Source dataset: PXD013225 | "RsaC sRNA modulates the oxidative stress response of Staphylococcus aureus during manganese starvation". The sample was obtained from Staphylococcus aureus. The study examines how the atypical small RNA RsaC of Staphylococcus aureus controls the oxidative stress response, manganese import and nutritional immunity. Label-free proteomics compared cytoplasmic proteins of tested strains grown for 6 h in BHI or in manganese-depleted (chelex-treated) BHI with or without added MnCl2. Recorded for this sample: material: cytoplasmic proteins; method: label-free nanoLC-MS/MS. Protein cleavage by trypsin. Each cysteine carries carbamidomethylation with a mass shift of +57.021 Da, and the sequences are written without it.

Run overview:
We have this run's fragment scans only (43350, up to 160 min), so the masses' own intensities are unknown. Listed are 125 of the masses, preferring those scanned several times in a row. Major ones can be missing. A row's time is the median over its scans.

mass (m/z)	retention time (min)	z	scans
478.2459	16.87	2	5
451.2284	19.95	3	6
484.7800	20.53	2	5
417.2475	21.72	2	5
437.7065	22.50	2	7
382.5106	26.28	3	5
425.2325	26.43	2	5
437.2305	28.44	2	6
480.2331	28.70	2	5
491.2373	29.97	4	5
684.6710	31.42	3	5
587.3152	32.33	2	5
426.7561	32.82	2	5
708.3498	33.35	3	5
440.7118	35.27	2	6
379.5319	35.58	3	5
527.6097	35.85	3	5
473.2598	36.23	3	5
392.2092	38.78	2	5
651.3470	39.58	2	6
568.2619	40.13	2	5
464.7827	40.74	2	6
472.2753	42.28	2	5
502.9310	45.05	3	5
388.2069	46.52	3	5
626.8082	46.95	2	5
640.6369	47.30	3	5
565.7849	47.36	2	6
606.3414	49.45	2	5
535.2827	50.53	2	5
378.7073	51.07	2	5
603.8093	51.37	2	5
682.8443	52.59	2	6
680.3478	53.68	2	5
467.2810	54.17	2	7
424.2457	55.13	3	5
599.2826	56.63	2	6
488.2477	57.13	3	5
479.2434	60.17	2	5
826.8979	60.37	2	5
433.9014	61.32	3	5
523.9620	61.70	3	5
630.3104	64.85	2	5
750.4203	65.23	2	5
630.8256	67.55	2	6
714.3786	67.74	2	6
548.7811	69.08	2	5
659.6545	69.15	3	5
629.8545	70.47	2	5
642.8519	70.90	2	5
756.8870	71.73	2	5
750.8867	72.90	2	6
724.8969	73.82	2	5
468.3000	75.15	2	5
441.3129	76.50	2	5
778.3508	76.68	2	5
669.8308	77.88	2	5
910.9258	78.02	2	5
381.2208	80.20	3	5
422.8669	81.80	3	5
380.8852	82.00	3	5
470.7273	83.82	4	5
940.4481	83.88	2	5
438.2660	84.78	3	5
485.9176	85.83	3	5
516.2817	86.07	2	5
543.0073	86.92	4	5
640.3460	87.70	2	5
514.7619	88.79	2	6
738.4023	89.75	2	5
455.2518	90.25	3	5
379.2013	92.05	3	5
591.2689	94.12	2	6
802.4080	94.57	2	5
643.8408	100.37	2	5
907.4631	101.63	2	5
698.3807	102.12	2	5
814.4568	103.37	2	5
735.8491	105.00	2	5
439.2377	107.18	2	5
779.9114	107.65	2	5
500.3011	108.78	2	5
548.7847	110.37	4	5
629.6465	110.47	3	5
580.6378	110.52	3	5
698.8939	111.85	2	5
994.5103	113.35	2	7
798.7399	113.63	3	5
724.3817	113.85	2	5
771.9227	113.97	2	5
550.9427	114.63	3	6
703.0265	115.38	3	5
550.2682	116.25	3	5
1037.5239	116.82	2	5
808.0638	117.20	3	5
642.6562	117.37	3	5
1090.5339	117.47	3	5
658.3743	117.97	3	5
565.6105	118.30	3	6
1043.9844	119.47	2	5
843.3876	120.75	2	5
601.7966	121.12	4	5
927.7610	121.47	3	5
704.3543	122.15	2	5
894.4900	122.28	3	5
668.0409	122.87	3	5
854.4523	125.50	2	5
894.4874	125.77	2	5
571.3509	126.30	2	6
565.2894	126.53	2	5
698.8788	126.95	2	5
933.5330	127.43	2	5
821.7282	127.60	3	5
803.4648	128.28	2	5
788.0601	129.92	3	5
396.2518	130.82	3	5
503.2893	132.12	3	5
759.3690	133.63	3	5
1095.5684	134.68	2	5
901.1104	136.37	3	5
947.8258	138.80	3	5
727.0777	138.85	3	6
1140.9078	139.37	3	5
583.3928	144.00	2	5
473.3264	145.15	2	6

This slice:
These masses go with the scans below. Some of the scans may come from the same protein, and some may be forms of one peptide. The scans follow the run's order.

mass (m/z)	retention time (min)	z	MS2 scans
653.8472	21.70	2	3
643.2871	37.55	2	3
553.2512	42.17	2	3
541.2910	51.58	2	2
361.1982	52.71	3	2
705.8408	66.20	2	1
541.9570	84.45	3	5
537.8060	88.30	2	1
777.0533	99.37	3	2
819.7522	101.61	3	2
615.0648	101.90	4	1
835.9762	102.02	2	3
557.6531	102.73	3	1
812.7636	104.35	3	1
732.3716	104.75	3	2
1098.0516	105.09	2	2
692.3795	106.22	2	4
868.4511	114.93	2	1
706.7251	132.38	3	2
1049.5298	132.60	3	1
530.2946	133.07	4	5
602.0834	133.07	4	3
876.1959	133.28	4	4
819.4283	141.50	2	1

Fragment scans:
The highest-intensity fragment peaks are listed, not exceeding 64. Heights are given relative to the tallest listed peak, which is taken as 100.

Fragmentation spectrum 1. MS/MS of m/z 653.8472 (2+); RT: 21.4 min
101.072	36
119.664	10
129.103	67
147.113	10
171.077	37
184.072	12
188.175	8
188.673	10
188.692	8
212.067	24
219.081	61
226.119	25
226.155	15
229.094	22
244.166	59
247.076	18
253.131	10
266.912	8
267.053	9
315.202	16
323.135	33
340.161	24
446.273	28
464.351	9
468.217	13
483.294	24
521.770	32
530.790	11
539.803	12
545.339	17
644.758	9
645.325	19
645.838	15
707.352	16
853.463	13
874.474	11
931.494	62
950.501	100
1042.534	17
Marked peaks:
147.113: y(1)
244.166: y(2)
315.202: y(3)
483.294: y(5)
853.463: y(8)
950.501: y(9)
539.803: y(10) 2+
229.094: b(2)
129.103: y(1)-H2O
226.155: y(2)-H2O
212.067: b(2)-NH3
340.161: b(3)-NH3
645.325: p-NH3 2+
468.217: internal PQNQ
101.072: imm. Q
Likeliest peptide: NNKPQNQPAAPK, probability 0.99
From: Translation initiation factor IF-2 (infB, P65133)
Further peaks fit a co-eluting peptide: DMQGSNQVGNKK (2+, m/z 653.31): b(2) 247.076, y(4) 446.273, y(5) 545.339, y(8) 874.474, y(9) 931.494

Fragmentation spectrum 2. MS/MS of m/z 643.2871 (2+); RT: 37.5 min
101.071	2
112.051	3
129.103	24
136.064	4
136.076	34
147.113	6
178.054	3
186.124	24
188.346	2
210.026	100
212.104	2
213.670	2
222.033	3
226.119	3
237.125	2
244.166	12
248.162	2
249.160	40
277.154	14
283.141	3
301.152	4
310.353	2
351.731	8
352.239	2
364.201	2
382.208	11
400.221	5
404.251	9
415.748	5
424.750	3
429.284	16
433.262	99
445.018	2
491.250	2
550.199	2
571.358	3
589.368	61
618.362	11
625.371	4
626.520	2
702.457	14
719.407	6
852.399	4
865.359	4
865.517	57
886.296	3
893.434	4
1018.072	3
Marked peaks: none
Likeliest peptide: unassigned

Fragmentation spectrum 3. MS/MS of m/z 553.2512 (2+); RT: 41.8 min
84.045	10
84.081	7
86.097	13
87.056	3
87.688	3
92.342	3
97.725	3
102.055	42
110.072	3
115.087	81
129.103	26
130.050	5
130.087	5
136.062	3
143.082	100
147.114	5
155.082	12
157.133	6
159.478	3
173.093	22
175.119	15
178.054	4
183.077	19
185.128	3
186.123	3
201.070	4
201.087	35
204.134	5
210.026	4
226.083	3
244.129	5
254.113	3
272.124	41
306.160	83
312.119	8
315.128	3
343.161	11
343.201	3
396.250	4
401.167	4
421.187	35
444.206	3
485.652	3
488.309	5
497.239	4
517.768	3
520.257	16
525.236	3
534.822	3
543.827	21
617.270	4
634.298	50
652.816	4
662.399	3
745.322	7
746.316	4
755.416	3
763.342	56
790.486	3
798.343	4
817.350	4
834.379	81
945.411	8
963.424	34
Marked peaks:
175.119: y(1)
306.160: y(2)
421.187: y(3)
520.257: y(4)
634.298: y(5)
763.342: y(6)
834.379: y(7)
963.424: y(8)
143.082: b(2)
272.124: b(3)
343.161: b(4)
617.270: y(5)-NH3
746.316: y(6)-NH3
817.350: y(7)-NH3
945.411: y(8)-H2O
254.113: b(3)-H2O
115.087: a(2)
244.129: a(3)
173.093: internal AE-CO
183.077: internal AE-H2O
201.087: internal AE
315.128: internal AEN
401.167: internal AEAE
84.045: imm. E-H2O
87.056: imm. N
102.055: imm. E
Likeliest peptide: AAEAENVDMR, probability 0.99
From: Translation initiation factor IF-2 (infB, P65133)

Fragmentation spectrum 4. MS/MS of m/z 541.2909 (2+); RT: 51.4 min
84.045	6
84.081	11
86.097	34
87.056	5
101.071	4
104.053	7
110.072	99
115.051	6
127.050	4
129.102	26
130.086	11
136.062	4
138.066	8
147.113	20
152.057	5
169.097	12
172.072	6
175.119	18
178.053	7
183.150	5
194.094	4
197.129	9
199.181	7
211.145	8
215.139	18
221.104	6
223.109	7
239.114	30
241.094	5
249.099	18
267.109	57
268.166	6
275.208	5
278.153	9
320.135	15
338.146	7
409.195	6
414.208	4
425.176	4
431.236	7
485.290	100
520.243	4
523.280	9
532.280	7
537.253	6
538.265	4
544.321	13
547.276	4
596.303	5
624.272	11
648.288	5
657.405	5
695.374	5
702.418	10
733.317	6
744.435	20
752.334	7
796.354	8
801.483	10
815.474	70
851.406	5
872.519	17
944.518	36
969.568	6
Marked peaks:
175.119: y(1)
431.236: y(3)
544.321: y(4)
657.405: y(5)
744.435: y(6)
815.474: y(7)
944.518: y(8)
267.109: b(2)
338.146: b(3)
425.176: b(4)
538.265: b(5)
414.208: y(3)-NH3
249.099: b(2)-H2O
320.135: b(3)-H2O
239.114: a(2)
84.045: imm. E-H2O
86.097: imm. L/I
101.071: imm. Q
110.072: imm. H
Likeliest peptide: HEASIIQQR, probability 0.99
From: a variant or close relative of Translation initiation factor IF-2 (infB, P65133)
Further peaks fit a co-eluting peptide: GGGNMQQMMK (2+, m/z 541.23): b(2) 115.051, y(1) 147.113, b(3) 172.072, y(2) 278.153, y(3) 409.195, y(4) 537.253, y(6) 796.354

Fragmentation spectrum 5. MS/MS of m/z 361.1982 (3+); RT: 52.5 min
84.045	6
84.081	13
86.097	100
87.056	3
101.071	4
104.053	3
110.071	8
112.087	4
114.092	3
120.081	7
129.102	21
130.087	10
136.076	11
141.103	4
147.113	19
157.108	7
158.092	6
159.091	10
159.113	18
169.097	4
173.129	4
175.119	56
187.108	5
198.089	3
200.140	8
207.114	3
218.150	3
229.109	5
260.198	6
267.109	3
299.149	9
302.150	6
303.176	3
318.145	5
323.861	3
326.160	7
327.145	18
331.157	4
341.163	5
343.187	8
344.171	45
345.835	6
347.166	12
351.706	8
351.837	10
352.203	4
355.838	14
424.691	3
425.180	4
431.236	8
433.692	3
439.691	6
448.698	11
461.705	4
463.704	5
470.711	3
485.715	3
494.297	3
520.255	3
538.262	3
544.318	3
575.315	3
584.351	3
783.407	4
The same neutral mass as scan 4, at another charge. The peaks in common include scan 4's b(2), b(4), b(5), y(1), y(3) and y(4).
Marked peaks:
175.119: y(1)
303.176: y(2)
431.236: y(3)
544.318: y(4)
267.109: b(2)
425.180: b(4)
538.262: b(5)
157.108: y(1)-H2O
158.092: y(1)-NH3
520.255: b(5)-H2O
84.045: imm. E-H2O
86.097: imm. L/I
101.071: imm. Q
110.071: imm. H
112.087: imm. R-NH3
Likeliest peptide: HEASIIQQR, probability 0.95
From: a variant or close relative of Translation initiation factor IF-2 (infB, P65133)

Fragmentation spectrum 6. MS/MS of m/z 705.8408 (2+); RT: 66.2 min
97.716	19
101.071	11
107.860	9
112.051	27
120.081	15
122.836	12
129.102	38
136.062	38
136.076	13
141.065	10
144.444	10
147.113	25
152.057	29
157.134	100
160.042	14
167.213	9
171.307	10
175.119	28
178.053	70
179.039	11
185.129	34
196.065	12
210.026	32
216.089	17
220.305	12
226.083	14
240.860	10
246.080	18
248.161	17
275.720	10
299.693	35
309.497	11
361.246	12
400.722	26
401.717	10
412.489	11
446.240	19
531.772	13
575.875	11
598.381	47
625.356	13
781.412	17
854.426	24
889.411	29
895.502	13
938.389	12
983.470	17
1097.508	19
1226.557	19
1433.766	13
Marked peaks:
147.113: y(1)
248.161: y(2)
361.246: y(3)
625.356: y(5)
854.426: y(7)
983.470: y(8)
1097.508: y(9)
1226.557: y(10)
185.129: b(2)
129.102: y(1)-H2O
157.134: a(2)
136.076: imm. Y
Likeliest peptide: AIENENDTYLTK, probability 0.99
From: Holliday junction branch migration complex subunit RuvA (ruvA, P66748)

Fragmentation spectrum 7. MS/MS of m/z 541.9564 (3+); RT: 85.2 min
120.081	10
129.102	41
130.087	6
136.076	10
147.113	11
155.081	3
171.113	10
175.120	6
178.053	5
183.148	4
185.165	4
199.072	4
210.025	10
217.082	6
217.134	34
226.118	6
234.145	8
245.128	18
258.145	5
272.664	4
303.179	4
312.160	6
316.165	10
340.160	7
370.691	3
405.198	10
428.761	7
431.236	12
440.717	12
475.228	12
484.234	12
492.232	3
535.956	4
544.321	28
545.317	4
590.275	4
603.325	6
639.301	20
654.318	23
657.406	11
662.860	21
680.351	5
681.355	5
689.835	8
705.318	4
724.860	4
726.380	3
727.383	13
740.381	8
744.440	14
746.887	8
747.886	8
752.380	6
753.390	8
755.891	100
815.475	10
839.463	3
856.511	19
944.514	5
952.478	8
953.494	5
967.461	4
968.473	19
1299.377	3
Relative to scan 5, this peptide measures about 542.27 Da heavier. Shared peaks include scan 5's y(1), y(2), y(3) and y(4). Shifted by that mass: that scan's b(4) to 967.461 (b(9) here).
Marked peaks:
175.120: y(1)
303.179: y(2)
431.236: y(3)
544.321: y(4)
272.664: y(4) 2+
657.406: y(5)
744.440: y(6)
815.475: y(7)
944.514: y(8)
662.860: y(11) 2+
727.383: y(12) 2+
755.891: y(13) 2+
171.113: b(2)
680.351: b(6)
405.198: b(7) 2+
440.717: b(8) 2+
967.461: b(9)
484.234: b(9) 2+
746.887: y(13)-H2O 2+
475.228: b(9)-H2O 2+
535.956: p-H2O 3+
199.072: internal ES-H2O
217.082: internal ES
Likeliest peptide: IGESRHEASIIQQR, probability 0.99
From: a variant or close relative of Translation initiation factor IF-2 (infB, P65133)

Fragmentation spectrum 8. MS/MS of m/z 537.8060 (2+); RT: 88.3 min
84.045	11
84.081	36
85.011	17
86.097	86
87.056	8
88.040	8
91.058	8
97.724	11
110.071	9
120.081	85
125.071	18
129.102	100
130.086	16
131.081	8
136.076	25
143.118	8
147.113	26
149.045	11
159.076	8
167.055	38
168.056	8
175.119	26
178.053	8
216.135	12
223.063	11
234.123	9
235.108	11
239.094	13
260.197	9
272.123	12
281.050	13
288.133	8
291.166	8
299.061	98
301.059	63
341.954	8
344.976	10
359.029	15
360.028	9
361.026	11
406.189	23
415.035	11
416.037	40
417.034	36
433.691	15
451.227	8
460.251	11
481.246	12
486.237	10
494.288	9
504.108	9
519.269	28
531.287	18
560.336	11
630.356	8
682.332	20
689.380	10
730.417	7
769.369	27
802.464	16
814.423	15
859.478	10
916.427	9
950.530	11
Marked peaks:
147.113: y(1)
260.197: y(2)
859.478: y(7)
494.288: y(8) 2+
216.135: b(2)
129.102: y(1)-H2O
130.086: y(1)-NH3
84.045: imm. E-H2O
84.081: imm. K-NH3
86.097: imm. L/I
88.040: imm. D
Likeliest peptide: SKEIIDELK, probability 0.90
From: Translation initiation factor IF-2 (infB, P65133)

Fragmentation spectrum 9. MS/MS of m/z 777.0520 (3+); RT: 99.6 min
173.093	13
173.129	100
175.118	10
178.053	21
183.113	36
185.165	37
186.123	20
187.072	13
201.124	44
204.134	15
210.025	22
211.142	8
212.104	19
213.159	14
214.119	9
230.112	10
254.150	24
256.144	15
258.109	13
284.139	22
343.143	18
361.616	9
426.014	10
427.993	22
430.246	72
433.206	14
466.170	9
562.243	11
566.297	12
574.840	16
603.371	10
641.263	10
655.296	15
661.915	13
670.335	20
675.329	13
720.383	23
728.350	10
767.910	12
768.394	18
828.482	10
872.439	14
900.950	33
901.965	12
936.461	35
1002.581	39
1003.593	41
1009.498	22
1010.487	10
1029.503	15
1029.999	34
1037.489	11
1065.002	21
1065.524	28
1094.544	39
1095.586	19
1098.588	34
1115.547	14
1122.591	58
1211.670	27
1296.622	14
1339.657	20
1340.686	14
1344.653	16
Marked peaks:
204.134: y(2)
433.206: y(4)
562.243: y(5)
675.329: y(6)
1037.489: y(9)
1344.653: y(12)
872.439: y(16) 2+
900.950: y(17) 2+
936.461: y(18) 2+
1029.503: y(20) 2+
1065.002: y(21) 2+
1115.547: y(22) 2+
201.124: b(2)
186.123: y(2)-H2O
728.350: y(13)-NH3 2+
183.113: b(2)-H2O
254.150: b(3)-H2O
173.129: a(2)
212.104: internal TAG-H2O
230.112: internal TAG
258.109: internal AGE
1029.999: y(20) 2+ isotope
Likeliest peptide: VTAGEAGGITQHIGAYQIENDGK, probability 0.99
From: Translation initiation factor IF-2 (infB, P65133)

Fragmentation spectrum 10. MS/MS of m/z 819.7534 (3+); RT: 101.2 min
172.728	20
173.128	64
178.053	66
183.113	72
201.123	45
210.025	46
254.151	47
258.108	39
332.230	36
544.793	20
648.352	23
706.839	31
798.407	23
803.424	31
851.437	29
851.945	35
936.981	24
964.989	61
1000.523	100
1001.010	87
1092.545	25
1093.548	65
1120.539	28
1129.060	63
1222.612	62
Relative to scan 9, the neutral mass is about 128.10 Da heavier. Recurring here: that scan's b(2). Shifted by that mass, divided by the ion's charge: scan 9's y(2) to 332.230 (y(3) here), y(6) to 803.424 (y(7) here), y(17) 2+ to 964.989 (y(18) 2+ here), y(18) 2+ to 1000.523 (y(19) 2+ here), y(20) 2+ to 1093.548 (y(21) 2+ here).
Marked peaks:
332.230: y(3)
803.424: y(7)
1222.612: y(11)
851.437: y(15) 2+
964.989: y(18) 2+
1000.523: y(19) 2+
1093.548: y(21) 2+
1129.060: y(22) 2+
201.123: b(2)
1120.539: y(22)-NH3 2+
183.113: b(2)-H2O
254.151: b(3)-H2O
173.128: a(2)
258.108: internal AGE
851.945: y(15) 2+ isotope
Likeliest peptide: VTAGEAGGITQHIGAYQIENDGKK, probability 0.90
From: Translation initiation factor IF-2 (infB, P65133)

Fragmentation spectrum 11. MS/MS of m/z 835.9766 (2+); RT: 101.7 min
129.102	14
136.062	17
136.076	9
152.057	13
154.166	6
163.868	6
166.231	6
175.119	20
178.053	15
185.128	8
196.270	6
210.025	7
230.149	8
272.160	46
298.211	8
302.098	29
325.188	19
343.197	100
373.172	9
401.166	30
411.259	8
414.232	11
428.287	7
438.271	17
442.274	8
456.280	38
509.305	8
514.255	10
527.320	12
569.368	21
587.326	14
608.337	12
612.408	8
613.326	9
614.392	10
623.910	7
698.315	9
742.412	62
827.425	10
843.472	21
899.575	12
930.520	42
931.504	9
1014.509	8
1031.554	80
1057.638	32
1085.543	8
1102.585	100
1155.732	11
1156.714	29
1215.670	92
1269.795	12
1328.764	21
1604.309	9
Marked peaks:
175.119: y(1)
742.412: y(6)
843.472: y(7)
1031.554: y(9)
1102.585: y(10)
1215.670: y(11)
608.337: y(11) 2+
1328.764: y(12)
272.160: b(3)
343.197: b(4)
456.280: b(5)
569.368: b(6)
1014.509: y(9)-NH3
1085.543: y(10)-NH3
325.188: b(4)-H2O
438.271: b(5)-H2O
428.287: a(5)
185.128: internal AL
298.211: internal LAI
Likeliest peptide: SALAILATSTPNEVKR, probability 0.99
From: Holliday junction branch migration complex subunit RuvA (ruvA, P66748)

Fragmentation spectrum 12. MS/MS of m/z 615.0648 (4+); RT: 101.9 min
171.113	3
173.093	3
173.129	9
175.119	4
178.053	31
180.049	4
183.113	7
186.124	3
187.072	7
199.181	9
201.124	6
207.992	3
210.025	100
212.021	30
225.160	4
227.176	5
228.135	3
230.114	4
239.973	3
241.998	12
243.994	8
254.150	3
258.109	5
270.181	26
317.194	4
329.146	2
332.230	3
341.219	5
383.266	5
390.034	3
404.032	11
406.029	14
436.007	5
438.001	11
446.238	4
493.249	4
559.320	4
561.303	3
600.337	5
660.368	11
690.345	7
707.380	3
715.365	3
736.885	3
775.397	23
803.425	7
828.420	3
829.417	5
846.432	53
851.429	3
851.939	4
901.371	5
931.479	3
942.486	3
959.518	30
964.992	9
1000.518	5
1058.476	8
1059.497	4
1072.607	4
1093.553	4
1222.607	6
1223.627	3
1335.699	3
Same neutral mass as scan 10, in a different charge state. The peaks in common include scan 10's b(2), y(3), y(7), y(11), y(15) 2+, y(18) 2+, y(19) 2+ and y(21) 2+.
Marked peaks:
332.230: y(3)
561.303: y(5)
690.345: y(6)
803.425: y(7)
931.479: y(8)
1222.607: y(11)
1335.699: y(12)
736.885: y(13) 2+
851.429: y(15) 2+
964.992: y(18) 2+
1000.518: y(19) 2+
1093.553: y(21) 2+
201.124: b(2)
183.113: b(2)-H2O
254.150: b(3)-H2O
173.129: a(2)
Likeliest peptide: VTAGEAGGITQHIGAYQIENDGKK, probability 0.90
From: Translation initiation factor IF-2 (infB, P65133)

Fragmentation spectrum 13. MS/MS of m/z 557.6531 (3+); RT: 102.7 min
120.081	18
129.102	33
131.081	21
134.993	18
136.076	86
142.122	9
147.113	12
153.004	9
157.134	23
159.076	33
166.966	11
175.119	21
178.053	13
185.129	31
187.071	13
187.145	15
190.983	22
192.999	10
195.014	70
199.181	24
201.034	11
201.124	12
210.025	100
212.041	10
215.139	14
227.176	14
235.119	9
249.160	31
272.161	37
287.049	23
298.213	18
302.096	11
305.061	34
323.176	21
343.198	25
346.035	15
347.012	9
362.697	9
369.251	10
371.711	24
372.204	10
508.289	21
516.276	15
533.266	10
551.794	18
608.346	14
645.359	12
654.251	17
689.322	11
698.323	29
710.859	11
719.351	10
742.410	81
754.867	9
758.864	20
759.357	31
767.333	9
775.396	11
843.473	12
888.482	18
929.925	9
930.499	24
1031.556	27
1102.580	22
The same neutral mass as scan 11, in a different charge state. Shared peaks include that scan's b(3), b(4), y(1), y(6), y(7), y(9), y(10) and y(11) 2+.
Marked peaks:
175.119: y(1)
645.359: y(5)
742.410: y(6)
371.711: y(6) 2+
843.473: y(7)
930.499: y(8)
1031.556: y(9)
516.276: y(9) 2+
1102.580: y(10)
551.794: y(10) 2+
608.346: y(11) 2+
159.076: b(2)
272.161: b(3)
343.198: b(4)
131.081: a(2)
298.213: internal LAI
369.251: internal ALAI
Likeliest peptide: SALAILATSTPNEVKR, probability 0.99
From: Holliday junction branch migration complex subunit RuvA (ruvA, P66748)

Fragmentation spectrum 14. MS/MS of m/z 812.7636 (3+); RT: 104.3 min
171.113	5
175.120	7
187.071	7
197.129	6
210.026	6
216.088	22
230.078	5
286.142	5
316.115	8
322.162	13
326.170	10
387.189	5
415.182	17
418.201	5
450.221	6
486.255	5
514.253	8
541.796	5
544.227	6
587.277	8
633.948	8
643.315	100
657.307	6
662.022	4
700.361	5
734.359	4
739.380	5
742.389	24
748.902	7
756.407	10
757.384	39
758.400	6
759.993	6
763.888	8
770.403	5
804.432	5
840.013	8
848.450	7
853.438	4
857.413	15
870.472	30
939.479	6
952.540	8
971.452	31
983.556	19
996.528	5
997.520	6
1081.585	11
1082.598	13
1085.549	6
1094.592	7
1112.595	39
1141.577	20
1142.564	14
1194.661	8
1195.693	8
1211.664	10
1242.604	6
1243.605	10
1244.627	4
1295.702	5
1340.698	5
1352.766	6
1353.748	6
Marked peaks:
175.120: y(1)
418.201: y(4)
643.315: y(6)
322.162: y(6) 2+
742.389: y(7)
857.413: y(8)
971.452: y(9)
1141.577: y(11)
1242.604: y(12)
952.540: b(10)
1081.585: b(11)
1194.661: b(12)
1295.702: b(13)
1352.766: b(14)
734.359: y(14)-NH3 2+
286.142: internal PST
326.170: internal PVE
Likeliest peptide: IKTAGPSTPVEITGINDVPQAGDR, probability 0.90
From: Translation initiation factor IF-2 (infB, P65133)

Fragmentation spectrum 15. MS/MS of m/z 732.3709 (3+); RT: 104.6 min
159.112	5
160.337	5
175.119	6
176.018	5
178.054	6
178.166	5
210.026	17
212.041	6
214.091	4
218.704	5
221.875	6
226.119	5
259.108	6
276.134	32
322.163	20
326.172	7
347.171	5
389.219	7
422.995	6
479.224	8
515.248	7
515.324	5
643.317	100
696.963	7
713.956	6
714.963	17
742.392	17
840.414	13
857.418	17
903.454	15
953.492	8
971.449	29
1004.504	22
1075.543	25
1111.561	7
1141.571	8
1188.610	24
Against scan 14, the neutral mass is about 241.18 Da lighter. Shared peaks include that scan's y(1), y(6), y(6) 2+, y(7), y(8), y(9) and y(11). Moved by the same mass: scan 14's b(11) to 840.414 (b(9) here), b(12) to 953.492 (b(10) here).
Marked peaks:
175.119: y(1)
347.171: y(3)
643.317: y(6)
322.163: y(6) 2+
742.392: y(7)
857.418: y(8)
971.449: y(9)
1141.571: y(11)
515.248: b(6)
840.414: b(9)
953.492: b(10)
1111.561: b(12)
226.119: internal PQ
326.172: internal PVE
Likeliest peptide: TAGPSTPVEITGINDVPQAGDR, probability 0.99
From: Translation initiation factor IF-2 (infB, P65133)

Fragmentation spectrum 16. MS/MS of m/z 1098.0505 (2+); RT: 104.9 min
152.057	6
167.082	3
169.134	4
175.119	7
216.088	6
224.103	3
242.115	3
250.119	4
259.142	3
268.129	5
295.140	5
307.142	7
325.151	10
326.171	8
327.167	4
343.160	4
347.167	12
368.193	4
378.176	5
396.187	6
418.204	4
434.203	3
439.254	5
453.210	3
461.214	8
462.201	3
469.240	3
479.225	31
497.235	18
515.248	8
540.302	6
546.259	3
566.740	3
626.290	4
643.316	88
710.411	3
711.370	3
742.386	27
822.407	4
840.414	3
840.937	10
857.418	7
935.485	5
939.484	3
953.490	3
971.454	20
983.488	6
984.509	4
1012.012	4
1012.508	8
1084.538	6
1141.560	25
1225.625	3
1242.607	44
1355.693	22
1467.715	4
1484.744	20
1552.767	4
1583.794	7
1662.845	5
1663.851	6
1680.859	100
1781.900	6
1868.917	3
The same neutral mass as scan 15, in a different charge state and at about the same time. Recurring here: scan 15's b(10), y(1), y(3), y(6), y(7), y(8), y(9) and y(11).
Marked peaks:
175.119: y(1)
347.167: y(3)
418.204: y(4)
546.259: y(5)
643.316: y(6)
742.386: y(7)
857.418: y(8)
971.454: y(9)
1084.538: y(10)
1141.560: y(11)
1242.607: y(12)
1355.693: y(13)
1484.744: y(14)
1583.794: y(15)
1680.859: y(16)
840.937: y(16) 2+
1781.900: y(17)
1868.917: y(18)
983.488: y(19) 2+
1012.012: y(20) 2+
327.167: b(4)
515.248: b(6)
711.370: b(8)
840.414: b(9)
953.490: b(10)
1552.767: b(16)
626.290: y(6)-NH3
1467.715: y(14)-NH3
1662.845: y(16)-H2O
1663.851: y(16)-NH3
396.187: b(5)-H2O
497.235: b(6)-H2O
822.407: b(9)-H2O
935.485: b(10)-H2O
224.103: internal GPS-H2O
242.115: internal GPS
326.171: internal PVE
343.160: internal IND
439.254: internal PVEI
540.302: internal PVEIT
1012.508: y(20) 2+ isotope
Likeliest peptide: TAGPSTPVEITGINDVPQAGDR, probability 0.99
From: Translation initiation factor IF-2 (infB, P65133)

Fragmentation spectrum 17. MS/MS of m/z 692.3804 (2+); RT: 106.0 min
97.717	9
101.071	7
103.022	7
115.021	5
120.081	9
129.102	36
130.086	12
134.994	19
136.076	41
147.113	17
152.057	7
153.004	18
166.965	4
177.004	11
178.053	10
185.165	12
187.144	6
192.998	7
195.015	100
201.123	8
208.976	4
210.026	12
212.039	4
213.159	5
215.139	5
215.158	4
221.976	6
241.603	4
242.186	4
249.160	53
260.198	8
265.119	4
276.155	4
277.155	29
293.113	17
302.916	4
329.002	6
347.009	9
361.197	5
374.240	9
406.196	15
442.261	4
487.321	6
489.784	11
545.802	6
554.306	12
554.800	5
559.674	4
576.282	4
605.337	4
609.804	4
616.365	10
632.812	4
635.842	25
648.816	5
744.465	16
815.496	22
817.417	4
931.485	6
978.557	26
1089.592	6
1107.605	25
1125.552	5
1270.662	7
Marked peaks:
147.113: y(1)
260.198: y(2)
374.240: y(3)
487.321: y(4)
616.365: y(5)
744.465: y(6)
815.496: y(7)
978.557: y(8)
489.784: y(8) 2+
1107.605: y(9)
554.306: y(9) 2+
1270.662: y(10)
635.842: y(10) 2+
277.155: b(2)
406.196: b(3)
129.102: y(1)-H2O
130.086: y(1)-NH3
242.186: y(2)-H2O
1089.592: y(9)-H2O
545.802: y(9)-NH3 2+
249.160: a(2)
265.119: internal YE-CO
293.113: internal YE
136.076: imm. Y
Likeliest peptide: IYEYAKELNLK, probability 0.99
From: Translation initiation factor IF-2 (infB, P65133)

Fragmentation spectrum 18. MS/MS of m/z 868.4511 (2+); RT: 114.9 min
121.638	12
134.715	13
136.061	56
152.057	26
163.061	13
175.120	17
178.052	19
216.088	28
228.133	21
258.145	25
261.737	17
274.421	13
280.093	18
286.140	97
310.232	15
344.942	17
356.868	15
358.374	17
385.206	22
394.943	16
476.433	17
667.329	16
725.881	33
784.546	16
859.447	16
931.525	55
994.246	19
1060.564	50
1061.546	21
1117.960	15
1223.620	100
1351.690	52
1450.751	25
Marked peaks:
175.120: y(1)
931.525: y(8)
1060.564: y(9)
1223.620: y(10)
1351.690: y(11)
1450.751: y(12)
725.881: y(12) 2+
286.140: b(3)
385.206: b(4)
667.329: y(11)-H2O 2+
258.145: a(3)
859.447: p-H2O 2+
228.133: internal VQ
Likeliest peptide: DGIVQYEGELDTLKR, probability 0.90
From: Translation initiation factor IF-2 (infB, P65133)

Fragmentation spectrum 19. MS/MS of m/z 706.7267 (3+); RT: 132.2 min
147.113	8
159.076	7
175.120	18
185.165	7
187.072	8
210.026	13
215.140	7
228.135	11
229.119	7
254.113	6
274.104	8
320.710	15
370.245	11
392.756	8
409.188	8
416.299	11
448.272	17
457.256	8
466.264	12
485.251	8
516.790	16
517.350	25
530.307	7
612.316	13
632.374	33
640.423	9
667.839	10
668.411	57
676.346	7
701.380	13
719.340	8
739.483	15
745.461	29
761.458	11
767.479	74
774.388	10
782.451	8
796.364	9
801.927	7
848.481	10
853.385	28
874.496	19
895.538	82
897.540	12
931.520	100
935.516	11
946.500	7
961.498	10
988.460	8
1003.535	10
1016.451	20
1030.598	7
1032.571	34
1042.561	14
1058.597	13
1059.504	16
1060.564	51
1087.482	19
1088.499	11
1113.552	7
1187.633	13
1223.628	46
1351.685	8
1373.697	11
Relative to scan 18, this peptide measures about 382.27 Da heavier. Recurring here: that scan's y(1), y(8), y(9), y(10) and y(11). Shifted by that mass: that scan's b(3) to 668.411 (b(6) here), b(4) to 767.479 (b(7) here).
Marked peaks:
175.120: y(1)
416.299: y(3)
517.350: y(4)
632.374: y(5)
745.461: y(6)
874.496: y(7)
931.520: y(8)
466.264: y(8) 2+
1060.564: y(9)
1223.628: y(10)
612.316: y(10) 2+
1351.685: y(11)
676.346: y(11) 2+
946.500: y(16) 2+
668.411: b(6)
767.479: b(7)
895.538: b(8)
448.272: b(8) 2+
1058.597: b(9)
1187.633: b(10)
1373.697: b(12)
457.256: y(8)-H2O 2+
1042.561: y(9)-H2O
667.839: y(11)-NH3 2+
801.927: y(14)-H2O 2+
739.483: a(7)
159.076: internal EG-CO
187.072: internal EG
215.140: internal TL
228.135: internal VQ
229.119: internal LD
Likeliest peptide: IIRDGIVQYEGELDTLKR, probability 0.99
From: Translation initiation factor IF-2 (infB, P65133)

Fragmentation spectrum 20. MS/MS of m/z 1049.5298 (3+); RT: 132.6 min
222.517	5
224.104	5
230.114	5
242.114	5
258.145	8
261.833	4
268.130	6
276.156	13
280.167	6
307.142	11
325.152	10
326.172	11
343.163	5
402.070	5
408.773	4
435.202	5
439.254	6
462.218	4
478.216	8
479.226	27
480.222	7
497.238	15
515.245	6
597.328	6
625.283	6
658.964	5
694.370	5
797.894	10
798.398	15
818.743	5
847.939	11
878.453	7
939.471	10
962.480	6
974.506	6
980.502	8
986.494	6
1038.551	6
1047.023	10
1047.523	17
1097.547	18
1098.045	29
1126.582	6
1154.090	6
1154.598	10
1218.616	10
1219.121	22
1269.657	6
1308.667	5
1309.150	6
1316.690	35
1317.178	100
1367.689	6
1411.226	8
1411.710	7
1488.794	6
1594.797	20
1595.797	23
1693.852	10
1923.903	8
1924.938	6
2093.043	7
Against scan 15, this peptide measures about 951.48 Da heavier. The peaks in common include that scan's b(6). Moved by the same mass, divided by the ion's charge: scan 15's y(1) to 1126.582 (y(9) here), y(6) to 1594.797 (y(14) here), y(6) 2+ to 797.894 (y(14) 2+ here), y(7) to 1693.852 (y(15) here), y(11) to 2093.043 (y(19) here).
Marked peaks:
276.156: y(2)
478.216: y(4)
625.283: y(5)
1126.582: y(9)
1594.797: y(14)
797.894: y(14) 2+
1693.852: y(15)
2093.043: y(19)
1047.023: y(19) 2+
1097.547: y(20) 2+
1154.090: y(21) 2+
1218.616: y(22) 2+
1316.690: y(24) 2+
230.114: b(3)
515.245: b(6)
258.145: y(2)-H2O
497.238: b(6)-H2O
224.104: internal GPS-H2O
242.114: internal GPS
326.172: internal PVE
343.163: internal IND
439.254: internal PVEI
597.328: internal PVEITG
798.398: y(14) 2+ isotope
1047.523: y(19) 2+ isotope
1098.045: y(20) 2+ isotope
1154.598: y(21) 2+ isotope
1219.121: y(22) 2+ isotope
1595.797: y(14) isotope
Likeliest peptide: TAGPSTPVEITGINDVPQAGDRFVVFSDEK, probability 0.90
From: Translation initiation factor IF-2 (infB, P65133)

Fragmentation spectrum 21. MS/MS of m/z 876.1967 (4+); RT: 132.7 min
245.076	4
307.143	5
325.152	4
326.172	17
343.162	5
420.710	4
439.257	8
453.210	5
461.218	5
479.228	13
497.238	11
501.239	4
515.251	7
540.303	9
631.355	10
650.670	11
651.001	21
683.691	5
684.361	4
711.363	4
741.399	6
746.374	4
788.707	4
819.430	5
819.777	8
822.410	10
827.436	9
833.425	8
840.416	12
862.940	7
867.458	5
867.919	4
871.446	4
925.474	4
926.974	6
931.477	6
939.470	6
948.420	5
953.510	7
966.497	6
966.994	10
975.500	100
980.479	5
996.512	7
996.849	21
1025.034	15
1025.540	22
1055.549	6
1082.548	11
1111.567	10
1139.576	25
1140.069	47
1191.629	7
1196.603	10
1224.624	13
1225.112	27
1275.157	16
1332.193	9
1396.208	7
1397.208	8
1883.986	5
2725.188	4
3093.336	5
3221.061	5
Compared with scan 20, the neutral mass is about 355.19 Da heavier. The peaks in common include that scan's b(6). Moved by the same mass, divided by the ion's charge: scan 20's y(2) to 631.355 (y(5) here), y(4) to 833.425 (y(7) here), y(5) to 980.479 (y(8) here), y(14) 2+ to 975.500 (y(17) 2+ here), y(20) 2+ to 1275.157 (y(23) 2+ here).
Marked peaks:
631.355: y(5)
746.374: y(6)
833.425: y(7)
980.479: y(8)
741.399: y(12) 2+
827.436: y(14) 2+
862.940: y(15) 2+
926.974: y(16) 2+
975.500: y(17) 2+
650.670: y(17) 3+
1025.034: y(18) 2+
683.691: y(18) 3+
1082.548: y(19) 2+
1139.576: y(20) 2+
1275.157: y(23) 2+
1396.208: y(25) 2+
996.512: y(27) 3+
515.251: b(6)
711.363: b(8)
840.416: b(9)
953.510: b(10)
1111.567: b(12)
1224.624: b(13)
966.497: y(17)-H2O 2+
966.994: y(17)-NH3 2+
497.238: b(6)-H2O
822.410: b(9)-H2O
245.076: internal DE
326.172: internal PVE
343.162: internal IND
439.257: internal PVEI
540.303: internal PVEIT
651.001: y(17) 3+ isotope
996.849: y(27) 3+ isotope
1025.540: y(18) 2+ isotope
1140.069: y(20) 2+ isotope
Likeliest peptide: TAGPSTPVEITGINDVPQAGDRFVVFSDEKQAR, probability 0.99
From: Translation initiation factor IF-2 (infB, P65133)

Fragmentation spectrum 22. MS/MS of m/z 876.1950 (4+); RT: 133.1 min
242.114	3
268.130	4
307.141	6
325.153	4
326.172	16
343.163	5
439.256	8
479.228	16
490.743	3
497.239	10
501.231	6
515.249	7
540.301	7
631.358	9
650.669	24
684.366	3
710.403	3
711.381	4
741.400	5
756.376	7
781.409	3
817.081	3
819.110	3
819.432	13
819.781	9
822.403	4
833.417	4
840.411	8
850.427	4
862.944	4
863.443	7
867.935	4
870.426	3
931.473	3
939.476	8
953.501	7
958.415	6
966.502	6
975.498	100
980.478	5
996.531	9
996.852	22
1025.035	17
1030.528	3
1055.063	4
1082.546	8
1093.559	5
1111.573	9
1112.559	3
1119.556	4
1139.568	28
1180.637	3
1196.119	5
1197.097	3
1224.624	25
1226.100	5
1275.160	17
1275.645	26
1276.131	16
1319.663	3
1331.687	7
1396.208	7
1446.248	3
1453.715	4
The same precursor as scan 21 and at about the same time. Shared peaks include scan 21's y(17) 2+, y(17) 3+, y(18) 2+, y(19) 2+, y(20) 2+, y(23) 2+, y(25) 2+ and y(27) 3+.
Marked peaks:
631.358: y(5)
833.417: y(7)
980.478: y(8)
490.743: y(8) 2+
741.400: y(12) 2+
862.944: y(15) 2+
975.498: y(17) 2+
650.669: y(17) 3+
1025.035: y(18) 2+
1082.546: y(19) 2+
1139.568: y(20) 2+
1196.119: y(21) 2+
1275.160: y(23) 2+
850.427: y(23) 3+
1331.687: y(24) 2+
1396.208: y(25) 2+
996.531: y(27) 3+
515.249: b(6)
711.381: b(8)
840.411: b(9)
953.501: b(10)
1111.573: b(12)
1453.715: b(15)
966.502: y(17)-H2O 2+
497.239: b(6)-H2O
822.403: b(9)-H2O
1093.559: b(12)-H2O
242.114: internal GPS
326.172: internal PVE
343.163: internal IND
439.256: internal PVEI
501.231: internal DEKQ
540.301: internal PVEIT
863.443: y(15) 2+ isotope
Likeliest peptide: TAGPSTPVEITGINDVPQAGDRFVVFSDEKQAR, probability 0.90
From: Translation initiation factor IF-2 (infB, P65133)

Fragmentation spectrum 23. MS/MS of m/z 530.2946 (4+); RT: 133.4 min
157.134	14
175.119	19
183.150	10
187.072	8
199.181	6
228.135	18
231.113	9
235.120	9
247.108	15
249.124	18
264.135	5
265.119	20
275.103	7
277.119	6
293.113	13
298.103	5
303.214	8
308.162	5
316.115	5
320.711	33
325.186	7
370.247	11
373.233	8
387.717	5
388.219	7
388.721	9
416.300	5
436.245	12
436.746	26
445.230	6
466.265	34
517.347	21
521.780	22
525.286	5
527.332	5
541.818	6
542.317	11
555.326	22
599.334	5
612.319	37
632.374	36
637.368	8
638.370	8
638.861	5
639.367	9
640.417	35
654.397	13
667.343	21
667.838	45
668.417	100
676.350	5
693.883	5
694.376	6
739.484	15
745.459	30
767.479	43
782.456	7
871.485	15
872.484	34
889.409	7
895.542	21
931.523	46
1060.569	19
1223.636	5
The same neutral mass as scan 19, at another charge. The peaks in common include that scan's y(5), y(6), y(8), y(8) 2+, y(9), y(10), y(10) 2+ and y(11) 2+.
Marked peaks:
175.119: y(1)
303.214: y(2)
416.300: y(3)
517.347: y(4)
632.374: y(5)
745.459: y(6)
373.233: y(6) 2+
931.523: y(8)
466.265: y(8) 2+
1060.569: y(9)
1223.636: y(10)
612.319: y(10) 2+
676.350: y(11) 2+
555.326: b(5)
668.417: b(6)
767.479: b(7)
895.542: b(8)
521.780: y(9)-H2O 2+
667.343: y(11)-H2O 2+
667.838: y(11)-NH3 2+
199.181: a(2)
527.332: a(5)
640.417: a(6)
739.484: a(7)
187.072: internal EG
228.135: internal VQ
265.119: internal YE-CO
275.103: internal YE-H2O
293.113: internal YE
298.103: internal EGE-H2O
316.115: internal EGE
Likeliest peptide: IIRDGIVQYEGELDTLKR, probability 0.99
From: Translation initiation factor IF-2 (infB, P65133)

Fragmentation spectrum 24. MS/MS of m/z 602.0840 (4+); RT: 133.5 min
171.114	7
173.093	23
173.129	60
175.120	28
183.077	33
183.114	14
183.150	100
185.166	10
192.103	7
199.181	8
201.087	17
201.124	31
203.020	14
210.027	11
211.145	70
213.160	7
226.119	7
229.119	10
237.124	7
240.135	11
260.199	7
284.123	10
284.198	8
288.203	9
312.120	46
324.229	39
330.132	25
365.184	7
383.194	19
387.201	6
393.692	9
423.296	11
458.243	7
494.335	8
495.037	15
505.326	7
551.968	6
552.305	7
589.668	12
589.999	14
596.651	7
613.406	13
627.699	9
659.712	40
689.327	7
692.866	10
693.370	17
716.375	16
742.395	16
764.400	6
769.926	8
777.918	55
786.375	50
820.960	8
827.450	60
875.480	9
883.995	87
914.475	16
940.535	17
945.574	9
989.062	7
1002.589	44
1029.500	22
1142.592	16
Marked peaks:
175.120: y(1)
387.201: y(3)
689.327: y(6)
786.375: y(7)
393.692: y(7) 2+
914.475: y(8)
1029.500: y(9)
1142.592: y(10)
692.866: y(12) 2+
742.395: y(13) 2+
777.918: y(14) 2+
827.450: y(15) 2+
551.968: y(15) 3+
883.995: y(16) 2+
589.668: y(16) 3+
940.535: y(17) 2+
989.062: y(18) 2+
659.712: y(18) 3+
201.087: b(2)
330.132: b(3)
875.480: y(16)-NH3 2+
183.077: b(2)-H2O
312.120: b(3)-H2O
173.093: a(2)
171.114: internal VA
183.150: internal PI-CO
185.166: internal IV-CO
201.124: internal EV-CO
211.145: internal PI
213.160: internal IV
229.119: internal EV
284.198: internal IVA
324.229: internal PII
423.296: internal VPII
494.335: internal PIIVA
552.305: y(15) 3+ isotope
589.999: y(16) 3+ isotope
693.370: y(12) 2+ isotope
Likeliest peptide: EAEVPIIVAVNKIDKPTSNPDR, probability 0.99
From: Translation initiation factor IF-2 (infB, P65133)

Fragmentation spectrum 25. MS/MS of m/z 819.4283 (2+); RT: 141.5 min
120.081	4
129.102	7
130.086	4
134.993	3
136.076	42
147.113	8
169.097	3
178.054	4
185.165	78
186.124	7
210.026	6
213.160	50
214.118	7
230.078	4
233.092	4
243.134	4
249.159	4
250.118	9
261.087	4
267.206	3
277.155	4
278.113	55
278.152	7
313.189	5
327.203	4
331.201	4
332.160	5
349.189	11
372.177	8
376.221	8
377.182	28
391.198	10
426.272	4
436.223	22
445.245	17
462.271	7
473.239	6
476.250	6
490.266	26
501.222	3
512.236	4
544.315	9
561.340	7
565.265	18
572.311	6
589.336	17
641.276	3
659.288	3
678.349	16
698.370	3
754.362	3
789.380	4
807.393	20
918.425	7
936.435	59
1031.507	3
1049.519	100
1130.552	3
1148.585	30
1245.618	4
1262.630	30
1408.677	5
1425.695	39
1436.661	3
Marked peaks:
147.113: y(1)
278.152: y(2)
349.189: y(3)
436.223: y(4)
565.265: y(5)
678.349: y(6)
807.393: y(7)
936.435: y(8)
1049.519: y(9)
1148.585: y(10)
1262.630: y(11)
1425.695: y(12)
213.160: b(2)
376.221: b(3)
490.266: b(4)
589.336: b(5)
129.102: y(1)-H2O
130.086: y(1)-NH3
332.160: y(3)-NH3
789.380: y(7)-H2O
918.425: y(8)-H2O
1031.507: y(9)-H2O
1408.677: y(12)-NH3
473.239: b(4)-NH3
572.311: b(5)-NH3
185.165: a(2)
462.271: a(4)
561.340: a(5)
186.124: internal NV-CO
214.118: internal NV
243.134: internal IE
249.159: internal IY-CO
250.118: internal YN-CO
277.155: internal IY
278.113: internal YN
327.203: internal NVI
372.177: internal IEE
377.182: internal YNV
391.198: internal IYN
501.222: internal EEIE
136.076: imm. Y
Likeliest peptide: VIYNVIEEIESAMK, probability 0.99
From: Translation initiation factor IF-2 (infB, P65133)

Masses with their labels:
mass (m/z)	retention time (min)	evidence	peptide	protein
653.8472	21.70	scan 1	NNKPQNQPAAPK	infB
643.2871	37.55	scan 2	unknown	-
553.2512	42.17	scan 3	AAEAENVDMR	infB
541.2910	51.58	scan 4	HEASIIQQR	a variant or close relative of infB
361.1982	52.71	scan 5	HEASIIQQR	a variant or close relative of infB
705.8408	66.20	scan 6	AIENENDTYLTK	ruvA
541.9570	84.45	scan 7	IGESRHEASIIQQR	a variant or close relative of infB
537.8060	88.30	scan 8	SKEIIDELK	infB
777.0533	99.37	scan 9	VTAGEAGGITQHIGAYQIENDGK	infB
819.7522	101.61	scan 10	VTAGEAGGITQHIGAYQIENDGKK	infB
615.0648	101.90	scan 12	VTAGEAGGITQHIGAYQIENDGKK	infB
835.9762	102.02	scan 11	SALAILATSTPNEVKR	ruvA
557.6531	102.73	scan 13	SALAILATSTPNEVKR	ruvA
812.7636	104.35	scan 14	IKTAGPSTPVEITGINDVPQAGDR	infB
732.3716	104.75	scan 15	TAGPSTPVEITGINDVPQAGDR	infB
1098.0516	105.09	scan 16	TAGPSTPVEITGINDVPQAGDR	infB
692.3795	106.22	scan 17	IYEYAKELNLK	infB
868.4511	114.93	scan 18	DGIVQYEGELDTLKR	infB
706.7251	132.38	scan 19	IIRDGIVQYEGELDTLKR	infB
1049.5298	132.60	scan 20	TAGPSTPVEITGINDVPQAGDRFVVFSDEK	infB
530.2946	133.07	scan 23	IIRDGIVQYEGELDTLKR	infB
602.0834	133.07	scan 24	EAEVPIIVAVNKIDKPTSNPDR	infB
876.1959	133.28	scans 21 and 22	TAGPSTPVEITGINDVPQAGDRFVVFSDEKQAR	infB
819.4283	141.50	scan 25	VIYNVIEEIESAMK	infB

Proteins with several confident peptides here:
- Scans 1, 3, 4, 5, 7, 8, 9, 10, 12, 14, 15, 16, 17, 18, 19, 20, 21, 22, 23, 24 and 25: 16 peptides of Translation initiation factor IF-2 (infB, P65133) or of its close relatives.
- Scans 6, 11 and 13: 2 peptides of Holliday junction branch migration complex subunit RuvA (ruvA, P66748). These scans cover residues 84-111 of its 200 residues.